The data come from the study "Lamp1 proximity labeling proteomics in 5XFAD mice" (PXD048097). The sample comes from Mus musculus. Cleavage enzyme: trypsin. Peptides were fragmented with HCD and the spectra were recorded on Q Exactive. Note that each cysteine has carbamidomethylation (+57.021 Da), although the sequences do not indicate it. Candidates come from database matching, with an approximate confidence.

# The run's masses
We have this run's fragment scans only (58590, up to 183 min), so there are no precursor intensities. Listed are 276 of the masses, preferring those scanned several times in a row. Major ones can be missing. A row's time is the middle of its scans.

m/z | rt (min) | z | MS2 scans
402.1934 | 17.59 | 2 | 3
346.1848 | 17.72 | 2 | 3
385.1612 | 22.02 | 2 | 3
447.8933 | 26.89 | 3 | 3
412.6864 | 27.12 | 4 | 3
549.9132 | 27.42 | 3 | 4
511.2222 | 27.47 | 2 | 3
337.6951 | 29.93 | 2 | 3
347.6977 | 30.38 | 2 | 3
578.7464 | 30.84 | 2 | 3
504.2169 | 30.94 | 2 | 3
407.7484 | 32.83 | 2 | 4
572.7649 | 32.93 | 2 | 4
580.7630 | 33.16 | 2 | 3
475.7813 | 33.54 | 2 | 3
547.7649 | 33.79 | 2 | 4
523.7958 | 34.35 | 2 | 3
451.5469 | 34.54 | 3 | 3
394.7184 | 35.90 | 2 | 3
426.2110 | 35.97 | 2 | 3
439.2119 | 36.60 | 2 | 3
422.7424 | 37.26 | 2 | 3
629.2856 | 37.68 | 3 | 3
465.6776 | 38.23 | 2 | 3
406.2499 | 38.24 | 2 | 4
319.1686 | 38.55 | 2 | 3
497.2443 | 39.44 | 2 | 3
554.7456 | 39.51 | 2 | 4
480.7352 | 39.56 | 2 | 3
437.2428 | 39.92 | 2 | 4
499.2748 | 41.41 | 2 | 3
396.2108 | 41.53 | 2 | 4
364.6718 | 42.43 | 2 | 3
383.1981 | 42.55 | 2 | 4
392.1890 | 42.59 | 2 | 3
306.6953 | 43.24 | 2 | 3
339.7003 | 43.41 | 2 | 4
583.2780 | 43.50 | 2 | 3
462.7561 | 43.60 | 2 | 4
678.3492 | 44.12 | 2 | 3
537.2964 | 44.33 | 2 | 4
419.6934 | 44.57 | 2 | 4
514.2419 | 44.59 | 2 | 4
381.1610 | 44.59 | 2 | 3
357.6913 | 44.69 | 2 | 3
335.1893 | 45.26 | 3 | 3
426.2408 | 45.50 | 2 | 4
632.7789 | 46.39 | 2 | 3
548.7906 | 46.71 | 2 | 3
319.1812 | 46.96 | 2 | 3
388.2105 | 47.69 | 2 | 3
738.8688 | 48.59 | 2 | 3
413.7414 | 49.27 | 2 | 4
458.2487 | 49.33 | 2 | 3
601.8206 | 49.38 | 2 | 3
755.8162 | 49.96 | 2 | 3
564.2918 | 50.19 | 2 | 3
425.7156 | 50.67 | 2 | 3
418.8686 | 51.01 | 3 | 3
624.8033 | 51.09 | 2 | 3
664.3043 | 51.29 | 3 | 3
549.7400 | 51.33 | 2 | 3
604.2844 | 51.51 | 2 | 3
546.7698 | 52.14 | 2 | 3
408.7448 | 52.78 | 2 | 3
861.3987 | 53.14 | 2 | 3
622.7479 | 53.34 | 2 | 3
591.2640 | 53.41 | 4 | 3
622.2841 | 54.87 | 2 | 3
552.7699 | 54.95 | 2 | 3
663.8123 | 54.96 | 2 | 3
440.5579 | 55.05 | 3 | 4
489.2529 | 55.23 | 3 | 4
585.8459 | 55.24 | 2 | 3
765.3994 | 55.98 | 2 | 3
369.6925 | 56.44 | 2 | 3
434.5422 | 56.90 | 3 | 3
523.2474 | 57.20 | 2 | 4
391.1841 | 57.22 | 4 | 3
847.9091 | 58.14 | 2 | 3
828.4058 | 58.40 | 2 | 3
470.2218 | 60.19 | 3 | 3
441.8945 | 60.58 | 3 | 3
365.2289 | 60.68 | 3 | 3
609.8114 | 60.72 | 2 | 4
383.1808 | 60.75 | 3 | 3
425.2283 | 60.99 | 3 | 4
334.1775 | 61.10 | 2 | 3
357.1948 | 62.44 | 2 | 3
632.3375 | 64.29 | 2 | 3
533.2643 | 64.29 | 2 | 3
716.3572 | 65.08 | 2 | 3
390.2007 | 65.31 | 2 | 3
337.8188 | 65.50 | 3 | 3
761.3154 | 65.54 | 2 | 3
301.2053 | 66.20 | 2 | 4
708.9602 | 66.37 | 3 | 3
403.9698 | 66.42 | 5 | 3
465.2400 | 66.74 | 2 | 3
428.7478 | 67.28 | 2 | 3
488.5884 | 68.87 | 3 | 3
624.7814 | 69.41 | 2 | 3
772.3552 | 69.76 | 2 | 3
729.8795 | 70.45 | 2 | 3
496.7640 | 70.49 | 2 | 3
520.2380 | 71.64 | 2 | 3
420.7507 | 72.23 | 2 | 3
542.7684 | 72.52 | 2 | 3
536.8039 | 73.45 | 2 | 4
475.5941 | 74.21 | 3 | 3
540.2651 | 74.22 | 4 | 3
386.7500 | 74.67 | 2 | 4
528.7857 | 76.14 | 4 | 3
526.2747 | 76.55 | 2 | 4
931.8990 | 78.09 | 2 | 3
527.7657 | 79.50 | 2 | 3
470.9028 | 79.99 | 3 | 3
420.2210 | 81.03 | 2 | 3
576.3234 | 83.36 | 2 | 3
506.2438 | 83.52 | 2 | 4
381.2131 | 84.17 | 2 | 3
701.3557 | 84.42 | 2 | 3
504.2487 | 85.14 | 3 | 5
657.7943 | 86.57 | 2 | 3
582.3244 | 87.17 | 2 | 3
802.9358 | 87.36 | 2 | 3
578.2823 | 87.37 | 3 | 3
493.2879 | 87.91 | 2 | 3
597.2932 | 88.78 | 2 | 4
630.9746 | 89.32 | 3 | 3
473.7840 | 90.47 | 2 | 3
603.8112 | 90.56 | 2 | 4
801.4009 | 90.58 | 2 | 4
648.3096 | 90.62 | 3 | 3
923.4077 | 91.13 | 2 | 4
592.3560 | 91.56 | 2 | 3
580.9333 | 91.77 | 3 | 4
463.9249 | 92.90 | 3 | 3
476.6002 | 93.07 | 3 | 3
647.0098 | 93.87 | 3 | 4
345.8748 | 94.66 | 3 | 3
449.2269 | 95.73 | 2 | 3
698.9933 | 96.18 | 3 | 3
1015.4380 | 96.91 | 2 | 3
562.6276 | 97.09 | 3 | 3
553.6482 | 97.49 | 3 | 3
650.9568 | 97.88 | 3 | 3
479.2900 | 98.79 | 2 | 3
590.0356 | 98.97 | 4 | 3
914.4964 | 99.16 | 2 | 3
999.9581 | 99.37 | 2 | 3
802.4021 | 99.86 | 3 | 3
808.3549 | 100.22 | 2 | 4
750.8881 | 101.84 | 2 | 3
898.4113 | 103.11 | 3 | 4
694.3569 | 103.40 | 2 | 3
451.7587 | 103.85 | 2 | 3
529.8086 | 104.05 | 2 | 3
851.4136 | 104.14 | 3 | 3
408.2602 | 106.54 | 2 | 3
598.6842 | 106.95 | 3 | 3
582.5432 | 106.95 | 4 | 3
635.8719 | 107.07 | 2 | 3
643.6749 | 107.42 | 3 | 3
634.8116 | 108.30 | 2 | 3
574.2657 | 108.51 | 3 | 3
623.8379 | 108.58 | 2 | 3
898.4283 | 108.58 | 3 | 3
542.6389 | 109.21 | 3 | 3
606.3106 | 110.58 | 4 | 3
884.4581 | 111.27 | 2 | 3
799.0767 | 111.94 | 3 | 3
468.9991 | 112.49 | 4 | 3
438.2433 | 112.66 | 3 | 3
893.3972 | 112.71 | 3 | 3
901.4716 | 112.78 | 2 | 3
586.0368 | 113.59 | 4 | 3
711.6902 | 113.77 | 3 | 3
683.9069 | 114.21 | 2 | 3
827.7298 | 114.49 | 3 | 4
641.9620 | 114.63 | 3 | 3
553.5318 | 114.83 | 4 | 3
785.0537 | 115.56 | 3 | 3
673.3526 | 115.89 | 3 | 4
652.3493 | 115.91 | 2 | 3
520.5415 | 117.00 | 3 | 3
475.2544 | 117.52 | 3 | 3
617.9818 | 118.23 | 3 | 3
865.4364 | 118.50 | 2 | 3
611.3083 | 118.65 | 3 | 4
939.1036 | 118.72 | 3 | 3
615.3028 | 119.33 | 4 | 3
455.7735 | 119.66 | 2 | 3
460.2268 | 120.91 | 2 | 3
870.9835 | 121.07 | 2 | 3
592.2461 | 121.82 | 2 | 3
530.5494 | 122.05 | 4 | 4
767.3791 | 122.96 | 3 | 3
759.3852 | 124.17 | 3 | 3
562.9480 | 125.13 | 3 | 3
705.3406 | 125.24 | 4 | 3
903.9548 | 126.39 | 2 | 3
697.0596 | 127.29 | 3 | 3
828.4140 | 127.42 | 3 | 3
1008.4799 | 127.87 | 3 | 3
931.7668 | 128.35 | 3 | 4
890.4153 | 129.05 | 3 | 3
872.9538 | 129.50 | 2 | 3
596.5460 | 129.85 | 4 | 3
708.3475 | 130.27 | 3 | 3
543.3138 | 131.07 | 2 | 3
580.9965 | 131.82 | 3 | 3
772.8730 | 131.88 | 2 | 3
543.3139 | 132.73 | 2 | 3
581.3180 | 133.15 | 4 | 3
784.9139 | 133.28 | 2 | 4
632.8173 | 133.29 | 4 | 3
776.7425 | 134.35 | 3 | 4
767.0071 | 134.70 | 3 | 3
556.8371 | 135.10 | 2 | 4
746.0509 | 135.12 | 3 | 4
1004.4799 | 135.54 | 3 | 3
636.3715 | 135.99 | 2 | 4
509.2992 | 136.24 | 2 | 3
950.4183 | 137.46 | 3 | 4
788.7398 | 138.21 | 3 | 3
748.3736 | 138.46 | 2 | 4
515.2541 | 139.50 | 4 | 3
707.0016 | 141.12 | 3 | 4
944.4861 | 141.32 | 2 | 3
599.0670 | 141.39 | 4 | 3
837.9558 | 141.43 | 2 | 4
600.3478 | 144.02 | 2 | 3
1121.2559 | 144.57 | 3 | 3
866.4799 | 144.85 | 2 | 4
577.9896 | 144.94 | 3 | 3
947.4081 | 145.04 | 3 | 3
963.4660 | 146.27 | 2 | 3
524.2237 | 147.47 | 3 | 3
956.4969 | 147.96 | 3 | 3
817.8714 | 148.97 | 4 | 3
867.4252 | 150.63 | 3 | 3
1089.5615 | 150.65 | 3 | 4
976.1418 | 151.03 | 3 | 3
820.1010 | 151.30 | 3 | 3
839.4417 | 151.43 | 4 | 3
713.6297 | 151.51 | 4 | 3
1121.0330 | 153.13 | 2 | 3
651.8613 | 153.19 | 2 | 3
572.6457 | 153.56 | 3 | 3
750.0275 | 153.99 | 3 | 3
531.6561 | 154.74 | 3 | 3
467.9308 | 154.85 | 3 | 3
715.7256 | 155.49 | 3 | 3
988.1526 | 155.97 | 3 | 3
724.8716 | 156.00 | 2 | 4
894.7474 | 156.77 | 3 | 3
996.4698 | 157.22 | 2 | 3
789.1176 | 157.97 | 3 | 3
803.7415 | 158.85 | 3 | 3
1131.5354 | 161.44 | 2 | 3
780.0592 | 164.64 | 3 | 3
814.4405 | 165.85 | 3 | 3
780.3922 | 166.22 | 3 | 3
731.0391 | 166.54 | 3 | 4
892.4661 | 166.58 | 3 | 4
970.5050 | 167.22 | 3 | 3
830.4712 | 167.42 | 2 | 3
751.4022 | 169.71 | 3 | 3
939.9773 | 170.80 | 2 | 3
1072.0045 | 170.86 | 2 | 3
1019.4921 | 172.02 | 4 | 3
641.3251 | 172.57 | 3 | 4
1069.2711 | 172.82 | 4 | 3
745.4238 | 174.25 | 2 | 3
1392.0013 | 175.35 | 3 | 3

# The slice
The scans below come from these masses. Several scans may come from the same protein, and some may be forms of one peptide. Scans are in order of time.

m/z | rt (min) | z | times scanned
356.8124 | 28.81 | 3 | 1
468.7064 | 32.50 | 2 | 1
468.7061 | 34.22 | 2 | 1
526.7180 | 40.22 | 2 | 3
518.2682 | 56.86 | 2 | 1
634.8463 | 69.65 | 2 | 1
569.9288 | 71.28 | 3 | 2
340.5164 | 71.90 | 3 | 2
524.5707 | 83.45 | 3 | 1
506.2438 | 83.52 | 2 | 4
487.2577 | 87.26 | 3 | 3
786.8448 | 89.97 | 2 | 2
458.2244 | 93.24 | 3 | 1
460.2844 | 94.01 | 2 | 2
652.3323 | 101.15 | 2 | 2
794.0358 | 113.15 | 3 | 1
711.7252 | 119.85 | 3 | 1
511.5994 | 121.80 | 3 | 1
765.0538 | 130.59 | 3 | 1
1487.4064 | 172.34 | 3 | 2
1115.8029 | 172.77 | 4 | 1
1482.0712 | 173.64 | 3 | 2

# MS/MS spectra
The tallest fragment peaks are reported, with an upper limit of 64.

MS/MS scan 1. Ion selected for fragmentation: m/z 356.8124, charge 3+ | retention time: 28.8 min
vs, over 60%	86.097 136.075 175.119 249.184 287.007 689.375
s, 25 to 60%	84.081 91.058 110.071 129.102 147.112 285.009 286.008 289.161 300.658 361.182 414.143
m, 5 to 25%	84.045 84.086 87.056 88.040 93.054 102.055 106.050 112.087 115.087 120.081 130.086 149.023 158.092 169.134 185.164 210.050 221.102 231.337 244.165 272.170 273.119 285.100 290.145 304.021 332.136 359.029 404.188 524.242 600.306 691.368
First choice: HM(ox)EMYADR [99%]
Matched peaks:
- 136.075: immonium Y
- 175.119: y1
- 110.071: immonium H
- 361.182: y3
- 414.143: b3
- 524.242: y4
- 84.045: immonium E-H2O
- 285.100: b2
- 290.145: y2
- 88.040: immonium D
- 158.092: y1-NH3
- 102.055: immonium E
- 112.087: immonium R-NH3
- 273.119: y2-NH3
- 221.102: b2-CH4SO

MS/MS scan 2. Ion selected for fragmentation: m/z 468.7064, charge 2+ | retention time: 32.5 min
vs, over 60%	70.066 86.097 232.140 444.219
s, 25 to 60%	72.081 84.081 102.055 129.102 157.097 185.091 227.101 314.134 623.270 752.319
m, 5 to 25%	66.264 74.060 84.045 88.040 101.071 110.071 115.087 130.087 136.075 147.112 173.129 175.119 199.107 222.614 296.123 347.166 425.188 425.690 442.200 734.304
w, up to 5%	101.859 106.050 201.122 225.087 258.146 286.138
First choice: none found

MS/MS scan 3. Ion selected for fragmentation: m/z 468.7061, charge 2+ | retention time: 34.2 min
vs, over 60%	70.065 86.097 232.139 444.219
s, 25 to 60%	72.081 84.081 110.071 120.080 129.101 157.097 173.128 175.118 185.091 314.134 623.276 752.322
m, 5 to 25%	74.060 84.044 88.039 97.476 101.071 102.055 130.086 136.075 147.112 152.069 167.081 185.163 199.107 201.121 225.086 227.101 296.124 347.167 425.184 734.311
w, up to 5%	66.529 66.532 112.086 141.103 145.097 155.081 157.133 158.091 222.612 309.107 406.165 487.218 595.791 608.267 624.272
First choice: unknown

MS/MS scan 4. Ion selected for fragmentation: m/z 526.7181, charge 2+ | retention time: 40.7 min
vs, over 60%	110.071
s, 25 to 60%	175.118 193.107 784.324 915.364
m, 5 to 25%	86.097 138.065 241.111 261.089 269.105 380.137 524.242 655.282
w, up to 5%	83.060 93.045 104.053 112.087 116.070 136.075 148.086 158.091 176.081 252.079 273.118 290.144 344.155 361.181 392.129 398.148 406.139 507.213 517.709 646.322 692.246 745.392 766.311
Compared with scan 1, this peptide measures about 15.99 Da lighter. Recurring here: scan 1's y1, y2, y3 and y4. Moved by the same mass: that scan's b2 to 269.105, b3 to 398.148.
First choice: HMEMYADR [99%]
Matched peaks:
- 110.071: immonium H
- 784.324: y6
- 915.364: y7
- 175.118: y1
- 269.105: b2
- 655.282: y5
- 241.111: a2
- 380.137: b3-H2O
- 524.242: y4
- 261.089: int ME
- 766.311: y6-H2O
- 112.087: immonium R-NH3
- 136.075: immonium Y
- 273.118: y2-NH3
- 158.091: y1-NH3
- 344.155: y3-NH3
- 398.148: b3
- 361.181: y3
- 507.213: y4-NH3
- 104.053: immonium M
- 392.129: int MEM
- 290.144: y2
- 692.246: b5
- 517.709: p-H2O++

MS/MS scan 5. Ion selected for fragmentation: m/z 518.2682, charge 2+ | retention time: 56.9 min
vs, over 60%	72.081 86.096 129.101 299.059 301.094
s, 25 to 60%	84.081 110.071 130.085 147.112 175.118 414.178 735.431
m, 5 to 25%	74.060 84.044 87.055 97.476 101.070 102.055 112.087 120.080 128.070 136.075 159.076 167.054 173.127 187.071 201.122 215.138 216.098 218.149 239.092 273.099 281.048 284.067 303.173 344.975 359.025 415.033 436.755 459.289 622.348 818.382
First choice: M(diox)HLYLGAAK [90%]
Matched peaks:
- 86.096: immonium L/I
- 301.094: b2
- 129.101: y1-H2O
- 147.112: y1
- 84.081: immonium K-NH3
- 110.071: immonium H
- 130.085: y1-NH3
- 414.178: b3
- 735.431: y7
- 136.075: immonium Y
- 622.348: y6
- 459.289: y5
- 201.122: y2-NH3
- 818.382: b7
- 218.149: y2
- 273.099: a2

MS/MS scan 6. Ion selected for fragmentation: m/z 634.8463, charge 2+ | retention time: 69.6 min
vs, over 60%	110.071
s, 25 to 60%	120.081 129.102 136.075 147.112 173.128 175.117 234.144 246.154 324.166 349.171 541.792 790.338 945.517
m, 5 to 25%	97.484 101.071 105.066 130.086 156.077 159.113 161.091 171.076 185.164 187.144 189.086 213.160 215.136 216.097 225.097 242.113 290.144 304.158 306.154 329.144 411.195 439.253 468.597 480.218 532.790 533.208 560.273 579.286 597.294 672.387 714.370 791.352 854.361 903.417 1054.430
First choice: SVHSSVPLLN(deam)SK [99%]
Matched peaks:
- 110.071: immonium H
- 234.144: y2
- 349.171: y3
- 147.112: y1
- 129.102: y1-H2O
- 541.792: y10++
- 945.517: y9
- 324.166: b3
- 672.387: y6
- 579.286: b6-H2O
- 439.253: int PLLN(deam)
- 130.086: y1-NH3
- 306.154: b3-H2O
- 411.195: b4
- 159.113: a2
- 225.097: int HS
- 532.790: y10-H2O++
- 290.144: b6-H2O++
- 597.294: b6
- 480.218: b5-H2O

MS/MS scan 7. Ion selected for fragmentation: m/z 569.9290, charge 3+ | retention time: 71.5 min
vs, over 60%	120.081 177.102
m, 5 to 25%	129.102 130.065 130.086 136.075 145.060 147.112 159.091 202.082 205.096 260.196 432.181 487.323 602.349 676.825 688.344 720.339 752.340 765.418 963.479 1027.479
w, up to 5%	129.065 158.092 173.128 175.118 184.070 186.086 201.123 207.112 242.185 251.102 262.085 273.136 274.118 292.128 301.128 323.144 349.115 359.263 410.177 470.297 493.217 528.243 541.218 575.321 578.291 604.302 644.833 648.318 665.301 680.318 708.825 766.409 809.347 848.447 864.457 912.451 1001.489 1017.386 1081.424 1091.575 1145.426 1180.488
First choice: GFSGGM(ox)KDM(ox)YDQVLK [99%]
Matched peaks:
- 120.081: immonium F
- 177.102: a2
- 147.112: y1
- 260.196: y2
- 129.102: y1-H2O
- 205.096: b2
- 720.339: y13-CH4SO++
- 130.086: y1-NH3
- 963.479: y8-CH4SO
- 145.060: int SG
- 136.075: immonium Y
- 676.825: y12-CH4SO++
- 487.323: y4
- 752.340: y13++
- 602.349: y5
- 202.082: int SGG
- 1027.479: y8
- 765.418: y6
- 848.447: y7-CH4SO
- 359.263: y3
- 708.825: y12++
- 349.115: int SGGM(ox)
- 184.070: int SGG-H2O
- 912.451: y7
- 262.085: int GGM(ox)
- 470.297: y4-NH3
- 292.128: b3
- 648.318: y11-CH4SO++
- 680.318: y11++
- 242.185: y2-H2O
- 274.118: b3-H2O
- 578.291: y9++
- 1091.575: y9-CH4SO

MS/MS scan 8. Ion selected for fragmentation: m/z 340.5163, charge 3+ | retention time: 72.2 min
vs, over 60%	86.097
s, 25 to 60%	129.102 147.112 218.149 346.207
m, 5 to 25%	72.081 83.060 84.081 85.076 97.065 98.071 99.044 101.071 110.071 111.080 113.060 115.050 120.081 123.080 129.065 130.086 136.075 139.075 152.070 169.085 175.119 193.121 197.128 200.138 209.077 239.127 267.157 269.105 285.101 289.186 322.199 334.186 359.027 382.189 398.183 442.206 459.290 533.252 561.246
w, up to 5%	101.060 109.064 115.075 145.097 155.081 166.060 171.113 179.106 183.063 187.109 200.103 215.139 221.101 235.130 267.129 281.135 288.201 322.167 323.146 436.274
Relative to scan 5, this peptide measures about 15.99 Da lighter. Recurring here: scan 5's y1, y2 and y5. Shifted by that mass: that scan's b2 to 285.101, b3 to 398.183.
First choice: M(ox)HLYLGAAK [99%]
Matched peaks:
- 86.097: immonium L/I
- 346.207: y4
- 147.112: y1
- 129.102: y1-H2O
- 218.149: y2
- 398.183: b3
- 136.075: immonium Y
- 84.081: immonium K-NH3
- 130.086: y1-NH3
- 285.101: b2
- 129.065: int GA
- 561.246: b4
- 101.071: int GA-CO
- 334.186: b3-CH4SO
- 289.186: y3
- 200.138: y2-H2O
- 110.071: immonium H
- 533.252: a4
- 459.290: y5
- 221.101: b2-CH4SO
- 145.097: y3++
- 200.103: int GAA
- 171.113: int LG

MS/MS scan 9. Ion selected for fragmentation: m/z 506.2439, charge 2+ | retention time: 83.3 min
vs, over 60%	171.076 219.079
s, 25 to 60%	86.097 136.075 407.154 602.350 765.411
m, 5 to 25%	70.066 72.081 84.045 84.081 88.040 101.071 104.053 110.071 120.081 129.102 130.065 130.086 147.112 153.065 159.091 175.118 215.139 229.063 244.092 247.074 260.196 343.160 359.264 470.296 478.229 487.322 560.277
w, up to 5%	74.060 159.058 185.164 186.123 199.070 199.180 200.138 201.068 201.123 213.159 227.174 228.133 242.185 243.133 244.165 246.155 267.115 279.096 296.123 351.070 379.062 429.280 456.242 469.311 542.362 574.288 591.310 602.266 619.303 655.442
Relative to scan 7, the neutral mass is about 696.29 Da lighter. Shared peaks include scan 7's y1, y2, y3, y4, y5 and y6.
First choice: DMYDQVLK [99%]
Matched peaks:
- 219.079: a2
- 765.411: y6
- 136.075: immonium Y
- 407.154: int YDQ
- 602.350: y5
- 86.097: immonium L/I
- 147.112: y1
- 260.196: y2
- 72.081: immonium V
- 247.074: b2
- 104.053: immonium M
- 101.071: immonium Q
- 244.092: int DQ
- 129.102: y1-H2O
- 343.160: int DQV
- 130.086: y1-NH3
- 359.264: y3
- 487.322: y4
- 88.040: a1
- 84.081: immonium K-NH3
- 470.296: y4-NH3
- 84.045: immonium Q-NH3
- 229.063: b2-H2O
- 279.096: int YD
- 242.185: y2-H2O
- 456.242: int DQVL
- 469.311: y4-H2O
- 244.165: y4++
- 228.133: int QV
- 200.138: int QV-CO
- 185.164: int VL-CO
- 213.159: int VL

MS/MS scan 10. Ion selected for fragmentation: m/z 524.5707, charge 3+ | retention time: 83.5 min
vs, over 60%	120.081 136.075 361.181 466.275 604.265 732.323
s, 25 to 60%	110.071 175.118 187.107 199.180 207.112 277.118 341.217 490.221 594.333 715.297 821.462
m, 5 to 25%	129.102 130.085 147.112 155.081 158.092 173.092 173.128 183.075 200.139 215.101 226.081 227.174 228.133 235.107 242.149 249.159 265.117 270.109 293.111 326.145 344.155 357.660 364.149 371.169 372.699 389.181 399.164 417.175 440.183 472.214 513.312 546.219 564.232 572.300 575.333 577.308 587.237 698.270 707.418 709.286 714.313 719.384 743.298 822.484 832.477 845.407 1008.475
First choice: EASFEYLQNEGER [99%]
Matched peaks:
- 604.265: y5
- 136.075: immonium Y
- 120.081: immonium F
- 732.323: y6
- 361.181: y3
- 715.297: y6-NH3
- 175.118: y1
- 207.112: int SF-CO
- 490.221: y4
- 277.118: int FE
- 364.149: int SFE
- 587.237: y5-NH3
- 235.107: int SF
- 417.175: b4-H2O
- 845.407: y7
- 546.219: b5-H2O
- 714.313: y6-H2O
- 173.092: a2
- 293.111: int EY
- 242.149: int LQ
- 357.660: y6-H2O++
- 270.109: b3-H2O
- 183.075: b2-H2O
- 265.117: int EY-CO
- 158.092: y1-NH3
- 709.286: b6-H2O
- 564.232: b5
- 472.214: y4-H2O
- 1008.475: y8
- 344.155: y3-NH3
Apparently also in the isolation window: LLNIQPPPR/2 at m/z 524.32, with b2 227.174, b3 341.217, y4 466.275, y5 594.333, y6 707.418, y7 821.462

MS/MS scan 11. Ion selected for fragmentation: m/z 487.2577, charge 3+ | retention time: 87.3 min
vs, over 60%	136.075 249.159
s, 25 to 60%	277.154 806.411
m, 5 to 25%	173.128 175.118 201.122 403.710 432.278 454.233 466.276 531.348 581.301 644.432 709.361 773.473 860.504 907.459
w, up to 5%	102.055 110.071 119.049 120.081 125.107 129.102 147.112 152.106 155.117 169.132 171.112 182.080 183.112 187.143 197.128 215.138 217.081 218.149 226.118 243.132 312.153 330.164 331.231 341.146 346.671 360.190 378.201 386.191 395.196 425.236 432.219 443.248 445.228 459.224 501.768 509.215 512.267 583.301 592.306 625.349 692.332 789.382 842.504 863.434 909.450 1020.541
First choice: YLYLTPQDYKR [99%]
Matched peaks:
- 136.075: immonium Y
- 249.159: a2
- 806.411: y6
- 277.154: b2
- 403.710: y6++
- 907.459: y7
- 454.233: y7++
- 581.301: y4
- 709.361: y5
- 175.118: y1
- 466.276: y3
- 215.138: int LT
- 445.228: y7-H2O++
- 378.201: int YLT
- 1020.541: y8
- 226.118: int PQ
- 187.143: int LT-CO
- 346.671: y5-NH3++
- 341.146: int PQD
- 692.332: y5-NH3
- 583.301: y9-H2O++
- 395.196: y6-NH3++
- 197.128: int LT-H2O
- 501.768: y8-H2O++
- 592.306: y9++
- 789.382: y6-NH3
- 360.190: int YLT-H2O
Apparently also in the isolation window: LSEIVTLAK/2 at m/z 487.30, with y1 147.112, b2 201.122, y2 218.149, b3 330.164, y3 331.231, y4 432.278, b4 443.248, y5 531.348, y6 644.432, y7 773.473, y8 860.504

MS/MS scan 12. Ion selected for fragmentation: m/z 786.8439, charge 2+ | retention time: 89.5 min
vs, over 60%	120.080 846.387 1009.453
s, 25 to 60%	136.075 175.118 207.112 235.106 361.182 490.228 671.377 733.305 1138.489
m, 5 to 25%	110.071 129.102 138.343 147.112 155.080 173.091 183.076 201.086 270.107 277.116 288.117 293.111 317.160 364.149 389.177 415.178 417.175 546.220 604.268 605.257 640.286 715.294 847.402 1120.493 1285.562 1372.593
Compared with scan 10, the neutral mass is about 0.98 Da heavier. Recurring here: that scan's y1, y3, y4 and y5. Moved by the same mass: that scan's y6 to 733.305, y7 to 846.387, y8 to 1009.453.
First choice: EASFEYLQ(deam)NEGER [80%]; or EASFEYLQN(deam)EGER [20%]
These differ only in where the modification sits.
Matched peaks under the best match:
- 1009.453: y8
- 846.387: y7
- 120.080: immonium F
- 733.305: y6
- 1138.489: y9
- 136.075: immonium Y
- 175.118: y1
- 207.112: int SF-CO
- 361.182: y3
- 235.106: int SF
- 490.228: y4
- 277.116: int FE
- 173.091: a2
- 1285.562: y10
- 604.268: y5
- 270.107: b3-H2O
- 417.175: b4-H2O
- 715.294: y6-H2O
- 364.149: int SFE
- 201.086: b2
- 1372.593: y11
- 183.076: b2-H2O
- 288.117: b3
- 546.220: b5-H2O
- 1120.493: y9-H2O
- 293.111: int EY

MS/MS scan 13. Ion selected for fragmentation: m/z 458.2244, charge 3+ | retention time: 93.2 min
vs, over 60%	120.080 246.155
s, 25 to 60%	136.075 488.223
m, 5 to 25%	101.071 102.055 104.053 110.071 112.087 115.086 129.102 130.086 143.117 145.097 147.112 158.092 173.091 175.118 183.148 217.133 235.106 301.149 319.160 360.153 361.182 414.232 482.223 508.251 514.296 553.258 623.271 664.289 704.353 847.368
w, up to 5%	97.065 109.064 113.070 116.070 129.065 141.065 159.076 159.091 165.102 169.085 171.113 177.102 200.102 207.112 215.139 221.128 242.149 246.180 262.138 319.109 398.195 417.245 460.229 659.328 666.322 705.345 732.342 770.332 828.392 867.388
First choice: TAQIMFQAYGDK [99%]
Matched peaks:
- 120.080: immonium F
- 136.075: immonium Y
- 301.149: b3
- 101.071: immonium Q
- 129.102: y1-H2O
- 553.258: y5
- 319.160: y3
- 147.112: y1
- 482.223: y4
- 104.053: immonium M
- 664.289: y6-NH3
- 414.232: b4
- 145.097: a2
- 173.091: b2
- 130.086: y1-NH3
- 262.138: y2
- 828.392: y7

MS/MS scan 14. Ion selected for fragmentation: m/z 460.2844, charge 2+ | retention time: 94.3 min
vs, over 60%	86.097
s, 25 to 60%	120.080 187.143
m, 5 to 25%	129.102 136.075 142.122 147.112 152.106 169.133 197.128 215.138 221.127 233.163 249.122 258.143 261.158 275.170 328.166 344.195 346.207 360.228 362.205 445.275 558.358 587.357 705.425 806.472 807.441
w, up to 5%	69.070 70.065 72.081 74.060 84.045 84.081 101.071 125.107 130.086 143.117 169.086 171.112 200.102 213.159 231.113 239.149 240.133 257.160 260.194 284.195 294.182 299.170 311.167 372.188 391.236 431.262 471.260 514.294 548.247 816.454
First choice: LTFLVAQK [99%]
Matched peaks:
- 86.097: immonium L/I
- 120.080: immonium F
- 187.143: a2
- 445.275: y4
- 346.207: y3
- 705.425: y6
- 558.358: y5
- 215.138: b2
- 147.112: y1
- 261.158: int FL
- 197.128: b2-H2O
- 806.472: y7
- 233.163: int FL-CO
- 221.127: int TF-CO
- 275.170: y2
- 129.102: y1-H2O
- 344.195: b3-H2O
- 258.143: y2-NH3
- 360.228: int FLV
- 362.205: b3
- 249.122: int TF
- 72.081: immonium V
- 171.112: int VA
- 257.160: y2-H2O
- 200.102: int AQ
- 130.086: y1-NH3
- 84.081: immonium K-NH3
- 299.170: int VAQ
- 213.159: int LV
- 101.071: immonium Q
- 74.060: immonium T
- 143.117: int VA-CO
- 284.195: int LVA
- 431.262: int FLVA
- 231.113: int TF-H2O
- 84.045: immonium Q-NH3

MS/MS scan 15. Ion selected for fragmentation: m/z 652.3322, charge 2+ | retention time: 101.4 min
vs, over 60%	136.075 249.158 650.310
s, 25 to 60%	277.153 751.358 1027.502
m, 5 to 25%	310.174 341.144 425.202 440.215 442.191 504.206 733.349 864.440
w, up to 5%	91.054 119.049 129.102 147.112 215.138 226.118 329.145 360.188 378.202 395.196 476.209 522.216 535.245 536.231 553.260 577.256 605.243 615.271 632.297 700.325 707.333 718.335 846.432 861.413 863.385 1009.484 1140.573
Against scan 11, this peptide measures about 156.10 Da lighter. Recurring here: that scan's b2. Moved by the same mass: that scan's y3 to 310.174 (y2 here), y4 to 425.202 (y3 here), y5 to 553.260 (y4 here), y6 to 650.310 (y5 here), y7 to 751.358 (y6 here).
First choice: YLYLTPQDYK [99%]
Matched peaks:
- 136.075: immonium Y
- 249.158: a2
- 650.310: y5
- 277.153: b2
- 751.358: y6
- 1027.502: y8
- 341.144: int PQD
- 864.440: y7
- 310.174: y2
- 440.215: b3
- 425.202: y3
- 442.191: int TPQD
- 504.206: int PQDY
- 733.349: y6-H2O
- 378.202: int YLT
- 226.118: int PQ
- 147.112: y1
- 553.260: y4
- 846.432: y7-H2O
- 129.102: y1-H2O
- 360.188: int YLT-H2O
- 632.297: y5-H2O
- 1009.484: y8-H2O
- 536.231: y4-NH3
- 215.138: int LT
- 535.245: y4-H2O

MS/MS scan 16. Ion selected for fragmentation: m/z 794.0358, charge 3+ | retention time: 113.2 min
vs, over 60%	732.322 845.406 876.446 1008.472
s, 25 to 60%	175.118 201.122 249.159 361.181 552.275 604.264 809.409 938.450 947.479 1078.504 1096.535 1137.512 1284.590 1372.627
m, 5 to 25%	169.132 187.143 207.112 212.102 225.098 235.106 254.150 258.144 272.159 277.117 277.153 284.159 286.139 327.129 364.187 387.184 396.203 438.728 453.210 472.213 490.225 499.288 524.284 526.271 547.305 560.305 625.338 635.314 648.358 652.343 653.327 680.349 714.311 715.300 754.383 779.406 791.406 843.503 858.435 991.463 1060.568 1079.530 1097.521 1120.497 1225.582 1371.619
Compared with scan 10, this peptide measures about 808.40 Da heavier. Shared peaks include that scan's y1, y3, y4, y5, y6, y7 and y8. Shifted by that mass: scan 10's b5 to 1372.627 (b12 here).
First choice: HSDLVTK(fo)EASFEYLQNEGER [90%]
Matched peaks:
- 732.322: y6
- 1008.472: y8
- 845.406: y7
- 1137.512: y9
- 552.275: b5
- 604.264: y5
- 249.159: int YL-CO
- 1078.504: y18++
- 938.450: b8
- 1372.627: b12
- 1284.590: y10
- 809.409: b7
- 361.181: y3
- 175.118: y1
- 201.122: int VT
- 1096.535: b10
- 396.203: b7-H2O++
- 1371.619: y11
- 277.153: int YL
- 715.300: y6-NH3
- 490.225: y4
- 635.314: b6-H2O
- 207.112: int SF-CO
- 258.144: int TK(fo)
- 653.327: b6
- 453.210: b4
- 277.117: int FE
- 714.311: y6-H2O
- 387.184: int TK(fo)E
- 286.139: int K(fo)E
- 235.106: int SF
- 472.213: y4-H2O
- 991.463: y8-NH3
- 791.406: b7-H2O
- 524.284: a5
- 1225.582: b11-H2O
- 225.098: b2
- 1120.497: y9-NH3

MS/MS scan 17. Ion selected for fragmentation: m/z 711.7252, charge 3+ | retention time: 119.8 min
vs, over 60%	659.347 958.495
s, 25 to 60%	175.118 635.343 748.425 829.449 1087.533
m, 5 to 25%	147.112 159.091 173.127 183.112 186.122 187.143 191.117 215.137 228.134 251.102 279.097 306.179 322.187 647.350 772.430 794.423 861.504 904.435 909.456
First choice: YK(me)ITDIIGKEEGLGAENLR [85%]
Matched peaks:
- 659.347: y6
- 958.495: y9
- 175.118: y1
- 829.449: y8
- 1087.533: y10
- 635.343: b5
- 748.425: b6
- 861.504: b7
- 186.122: int GK
- 772.430: y7
- 215.137: int IT
- 306.179: b2
- 228.134: int NL
- 187.143: int IT-CO

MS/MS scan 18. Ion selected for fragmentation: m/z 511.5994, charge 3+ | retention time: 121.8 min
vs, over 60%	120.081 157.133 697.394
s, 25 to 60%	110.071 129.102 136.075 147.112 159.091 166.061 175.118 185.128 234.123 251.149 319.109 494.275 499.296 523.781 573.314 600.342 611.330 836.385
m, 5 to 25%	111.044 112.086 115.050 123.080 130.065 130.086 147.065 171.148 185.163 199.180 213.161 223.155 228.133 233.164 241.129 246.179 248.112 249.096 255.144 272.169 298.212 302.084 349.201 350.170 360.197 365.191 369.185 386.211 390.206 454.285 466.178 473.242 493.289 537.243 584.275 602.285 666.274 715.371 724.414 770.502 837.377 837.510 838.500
First choice: GGSWVVIDPTINPR and a sodium ion in place of a proton (+21.982 Da), position not fixed by the fragments [90%]
Matched peaks:
- 697.394: y6
- 159.091: immonium W
- 523.781: y9++
- 499.296: y4
- 175.118: y1
- 573.314: y10++
- 836.385: b8
- 600.342: y5
- 386.211: y3
- 272.169: y2
- 349.201: y6++
- 115.050: b2
- 255.144: y2-NH3
- 369.185: y3-NH3
- 112.086: immonium R-NH3

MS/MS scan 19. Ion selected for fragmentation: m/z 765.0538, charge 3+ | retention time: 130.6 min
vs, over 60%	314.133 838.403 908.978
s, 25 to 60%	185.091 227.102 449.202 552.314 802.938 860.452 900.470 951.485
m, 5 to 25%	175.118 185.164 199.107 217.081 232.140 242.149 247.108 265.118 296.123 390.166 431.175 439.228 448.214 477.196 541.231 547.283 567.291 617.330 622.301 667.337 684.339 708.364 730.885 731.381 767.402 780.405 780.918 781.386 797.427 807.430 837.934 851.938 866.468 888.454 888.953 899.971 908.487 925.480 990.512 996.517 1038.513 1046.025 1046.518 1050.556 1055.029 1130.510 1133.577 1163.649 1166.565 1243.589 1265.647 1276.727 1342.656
First choice: SPEYPDGRDIIVIGNDITYR [99%]
Matched peaks:
- 908.978: y16++
- 314.133: b3
- 838.403: y7
- 802.938: y14++
- 951.485: y8
- 185.091: b2
- 860.452: y15++
- 552.314: y4
- 900.470: y16-NH3++
- 449.202: a4
- 227.102: int PE
- 1050.556: y9
- 296.123: b3-H2O
- 899.971: y16-H2O++
- 477.196: b4
- 781.386: y6
- 1055.029: y18++
- 1243.589: b11
- 990.512: y17++
- 175.118: y1
- 199.107: int PE-CO
- 1130.510: b10
- 1046.518: y18-NH3++
- 390.166: int PEY
- 1342.656: b12
- 439.228: y3
- 667.337: y5
- 851.938: y15-NH3++
- 265.118: int TY
- 1276.727: y11
- 622.301: b11++
- 541.231: int PDGRD
- 247.108: int TY-H2O
- 1046.025: y18-H2O++
Apparently also in the isolation window: LQVEHTVTEEITDVDLVHAQIHVSEGR/4 at m/z 764.39, with y2 232.140, b2 242.149, y4 448.214, y5 547.283, y6 684.339, b6 708.364, y7 797.427, b7 807.430, y8 925.480, y9 996.517, y10 1133.577, b10 1166.565

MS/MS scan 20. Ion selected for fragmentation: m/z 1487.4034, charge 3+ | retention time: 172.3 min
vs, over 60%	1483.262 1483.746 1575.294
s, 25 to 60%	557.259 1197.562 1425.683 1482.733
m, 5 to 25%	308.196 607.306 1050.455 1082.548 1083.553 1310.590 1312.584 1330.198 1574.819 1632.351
First choice: LWESM(ox)STQAFLPSPPLPSDILTYTELVLDDQGQLVHMNR via the M+2 peak [50%]; or LW(ox)ESMSTQAFLPSPPLPSDILTYTELVLDDQGQLVHMNR via the M+2 peak [5%]
These differ only in where the modification sits.
Matched peaks under the best match:
- 1197.562: y10
- 557.259: y4
- 1425.683: y12
- 1482.733: y26++
- 1083.553: y9 iso1
- 1082.548: y9
- 1574.819: y28++
- 1310.590: b11
- 1050.455: b9
- 607.306: int PPLPSD
- 1312.584: y11
- 308.196: int PPL

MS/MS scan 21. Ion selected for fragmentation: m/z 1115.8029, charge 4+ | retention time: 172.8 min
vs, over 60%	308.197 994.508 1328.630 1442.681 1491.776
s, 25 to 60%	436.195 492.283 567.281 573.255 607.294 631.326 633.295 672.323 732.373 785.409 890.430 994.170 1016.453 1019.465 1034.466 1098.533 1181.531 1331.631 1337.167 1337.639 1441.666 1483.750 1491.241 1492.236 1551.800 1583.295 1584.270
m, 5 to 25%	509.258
First choice: LWESMSTQAFLPSPPLPSDILTYTELVLDDQGQLVHM(ox)NR via the M+2 peak [40%]; or LWESMSTQAFLPSPPLPSDILTYTELVLDDQ(deam)GQLVHM(ox)NR via the M+1 peak [30%]; or LWESMSTQAFLPSPPLPSDILTYTELVLDDQGQ(deam)LVHM(ox)NR via the M+1 peak [20%]
The extra dalton could be deamidation or an isotope peak.
Matched peaks under the best match:
- 994.508: y26+++ iso1
- 1442.681: y12 iso1
- 1328.630: y23-NH3++
- 308.197: int PPL
- 1441.666: y12
- 994.170: y26+++
- 1337.167: y23++
- 1181.531: b10
- 1034.466: b9
- 436.195: y3
- 607.294: y10++
- 1098.533: y9
- 492.283: int PSPPL
- 573.255: y4
- 785.409: y6
- 672.323: y5
- 1016.453: b9-H2O
- 509.258: y4-CH4SO

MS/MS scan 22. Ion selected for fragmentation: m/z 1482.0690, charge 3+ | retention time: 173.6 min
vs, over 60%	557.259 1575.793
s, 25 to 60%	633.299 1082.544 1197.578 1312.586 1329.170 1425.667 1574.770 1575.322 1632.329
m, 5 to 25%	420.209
First choice: LWESMSTQAFLPSPPLPSDILTYTELVLDDQGQLVHMNR via the M+2 peak [35%]; or LWESMSTQ(deam)AFLPSPPLPSDILTYTELVLDDQGQLVHMNR via the M+1 peak [20%]
The extra dalton could be deamidation or an isotope peak.
Matched peaks under the best match:
- 557.259: y4
- 1082.544: y9
- 1197.578: y10
- 1425.667: y12
- 1312.586: y11
- 1329.170: y23++
- 420.209: y3

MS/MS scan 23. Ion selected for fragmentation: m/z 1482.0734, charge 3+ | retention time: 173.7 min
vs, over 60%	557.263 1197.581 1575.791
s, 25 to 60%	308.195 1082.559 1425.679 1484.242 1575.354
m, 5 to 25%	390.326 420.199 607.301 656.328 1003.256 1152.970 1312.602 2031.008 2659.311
First choice: LWESMSTQAFLPSPPLPSDILTYTELVLDDQGQLVHMNR via the M+2 peak [55%]
Matched peaks:
- 1197.581: y10
- 557.263: y4
- 1082.559: y9
- 1425.679: y12
- 308.195: int PPL
- 1312.602: y11
- 2659.311: b24-NH3
- 2031.008: y17
- 656.328: y5
- 420.199: y3

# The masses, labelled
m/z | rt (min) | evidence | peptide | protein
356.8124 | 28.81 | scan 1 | HM(ox)EMYADR | Acaca
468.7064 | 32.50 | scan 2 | unknown | -
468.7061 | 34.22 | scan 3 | unknown | -
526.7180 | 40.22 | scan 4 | HMEMYADR | Acaca
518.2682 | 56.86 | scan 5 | M(diox)HLYLGAAK | Acaca (or a close relative)
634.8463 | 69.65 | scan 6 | SVHSSVPLLN(deam)SK | Acaca
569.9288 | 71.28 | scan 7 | GFSGGM(ox)KDM(ox)YDQVLK | Acaca
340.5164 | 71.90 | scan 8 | M(ox)HLYLGAAK | Acaca (or a close relative)
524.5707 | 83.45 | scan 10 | EASFEYLQNEGER | Acaca (or a close relative)
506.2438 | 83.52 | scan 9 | DMYDQVLK | Acaca
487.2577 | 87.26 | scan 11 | YLYLTPQDYKR | Acaca
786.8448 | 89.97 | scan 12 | EASFEYLQ(deam)NEGER (site uncertain) | Acaca (or a close relative)
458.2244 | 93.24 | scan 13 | TAQIMFQAYGDK | Acaca
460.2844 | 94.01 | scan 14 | LTFLVAQK | Acaca
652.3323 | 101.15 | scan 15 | YLYLTPQDYK | Acaca
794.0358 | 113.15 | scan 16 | HSDLVTK(fo)EASFEYLQNEGER | Acaca
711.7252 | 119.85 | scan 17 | YK(me)ITDIIGKEEGLGAENLR | Acaca
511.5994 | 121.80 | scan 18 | GGSWVVIDPTINPR and a sodium ion in place of a proton (+21.982 Da), position not fixed by the fragments | Acaca
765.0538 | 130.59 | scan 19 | SPEYPDGRDIIVIGNDITYR | Acaca
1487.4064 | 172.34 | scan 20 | LWESM(ox)STQAFLPSPPLPSDILTYTELVLDDQGQLVHMNR via the M+2 peak (uncertain) | Acaca, if the peptide is right
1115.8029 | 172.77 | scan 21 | LWESMSTQAFLPSPPLPSDILTYTELVLDDQGQLVHM(ox)NR via the M+2 peak (uncertain) | Acaca
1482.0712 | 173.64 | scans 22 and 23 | LWESMSTQAFLPSPPLPSDILTYTELVLDDQGQLVHMNR via the M+2 peak (uncertain) | Acaca, if the peptide is right

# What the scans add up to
- Scans 1, 4, 5, 6, 7, 8, 9, 10, 11, 12, 13, 14, 15, 16, 17, 18, 19 and 21: 15 peptides of Acetyl-CoA carboxylase 1 (Acaca, Q5SWU9). These scans cover residues 1326-1333, 1400-1408, 1428-1447, 1552-1563, 1611-1649, 1667-1686, 1749-1759, 1779-1797, 1904-1915, 2047-2061 and 2089-2110 of its 2345 residues. 2 of the peptides could also come from a close relative. Scans 20, 22 and 23 may belong here too.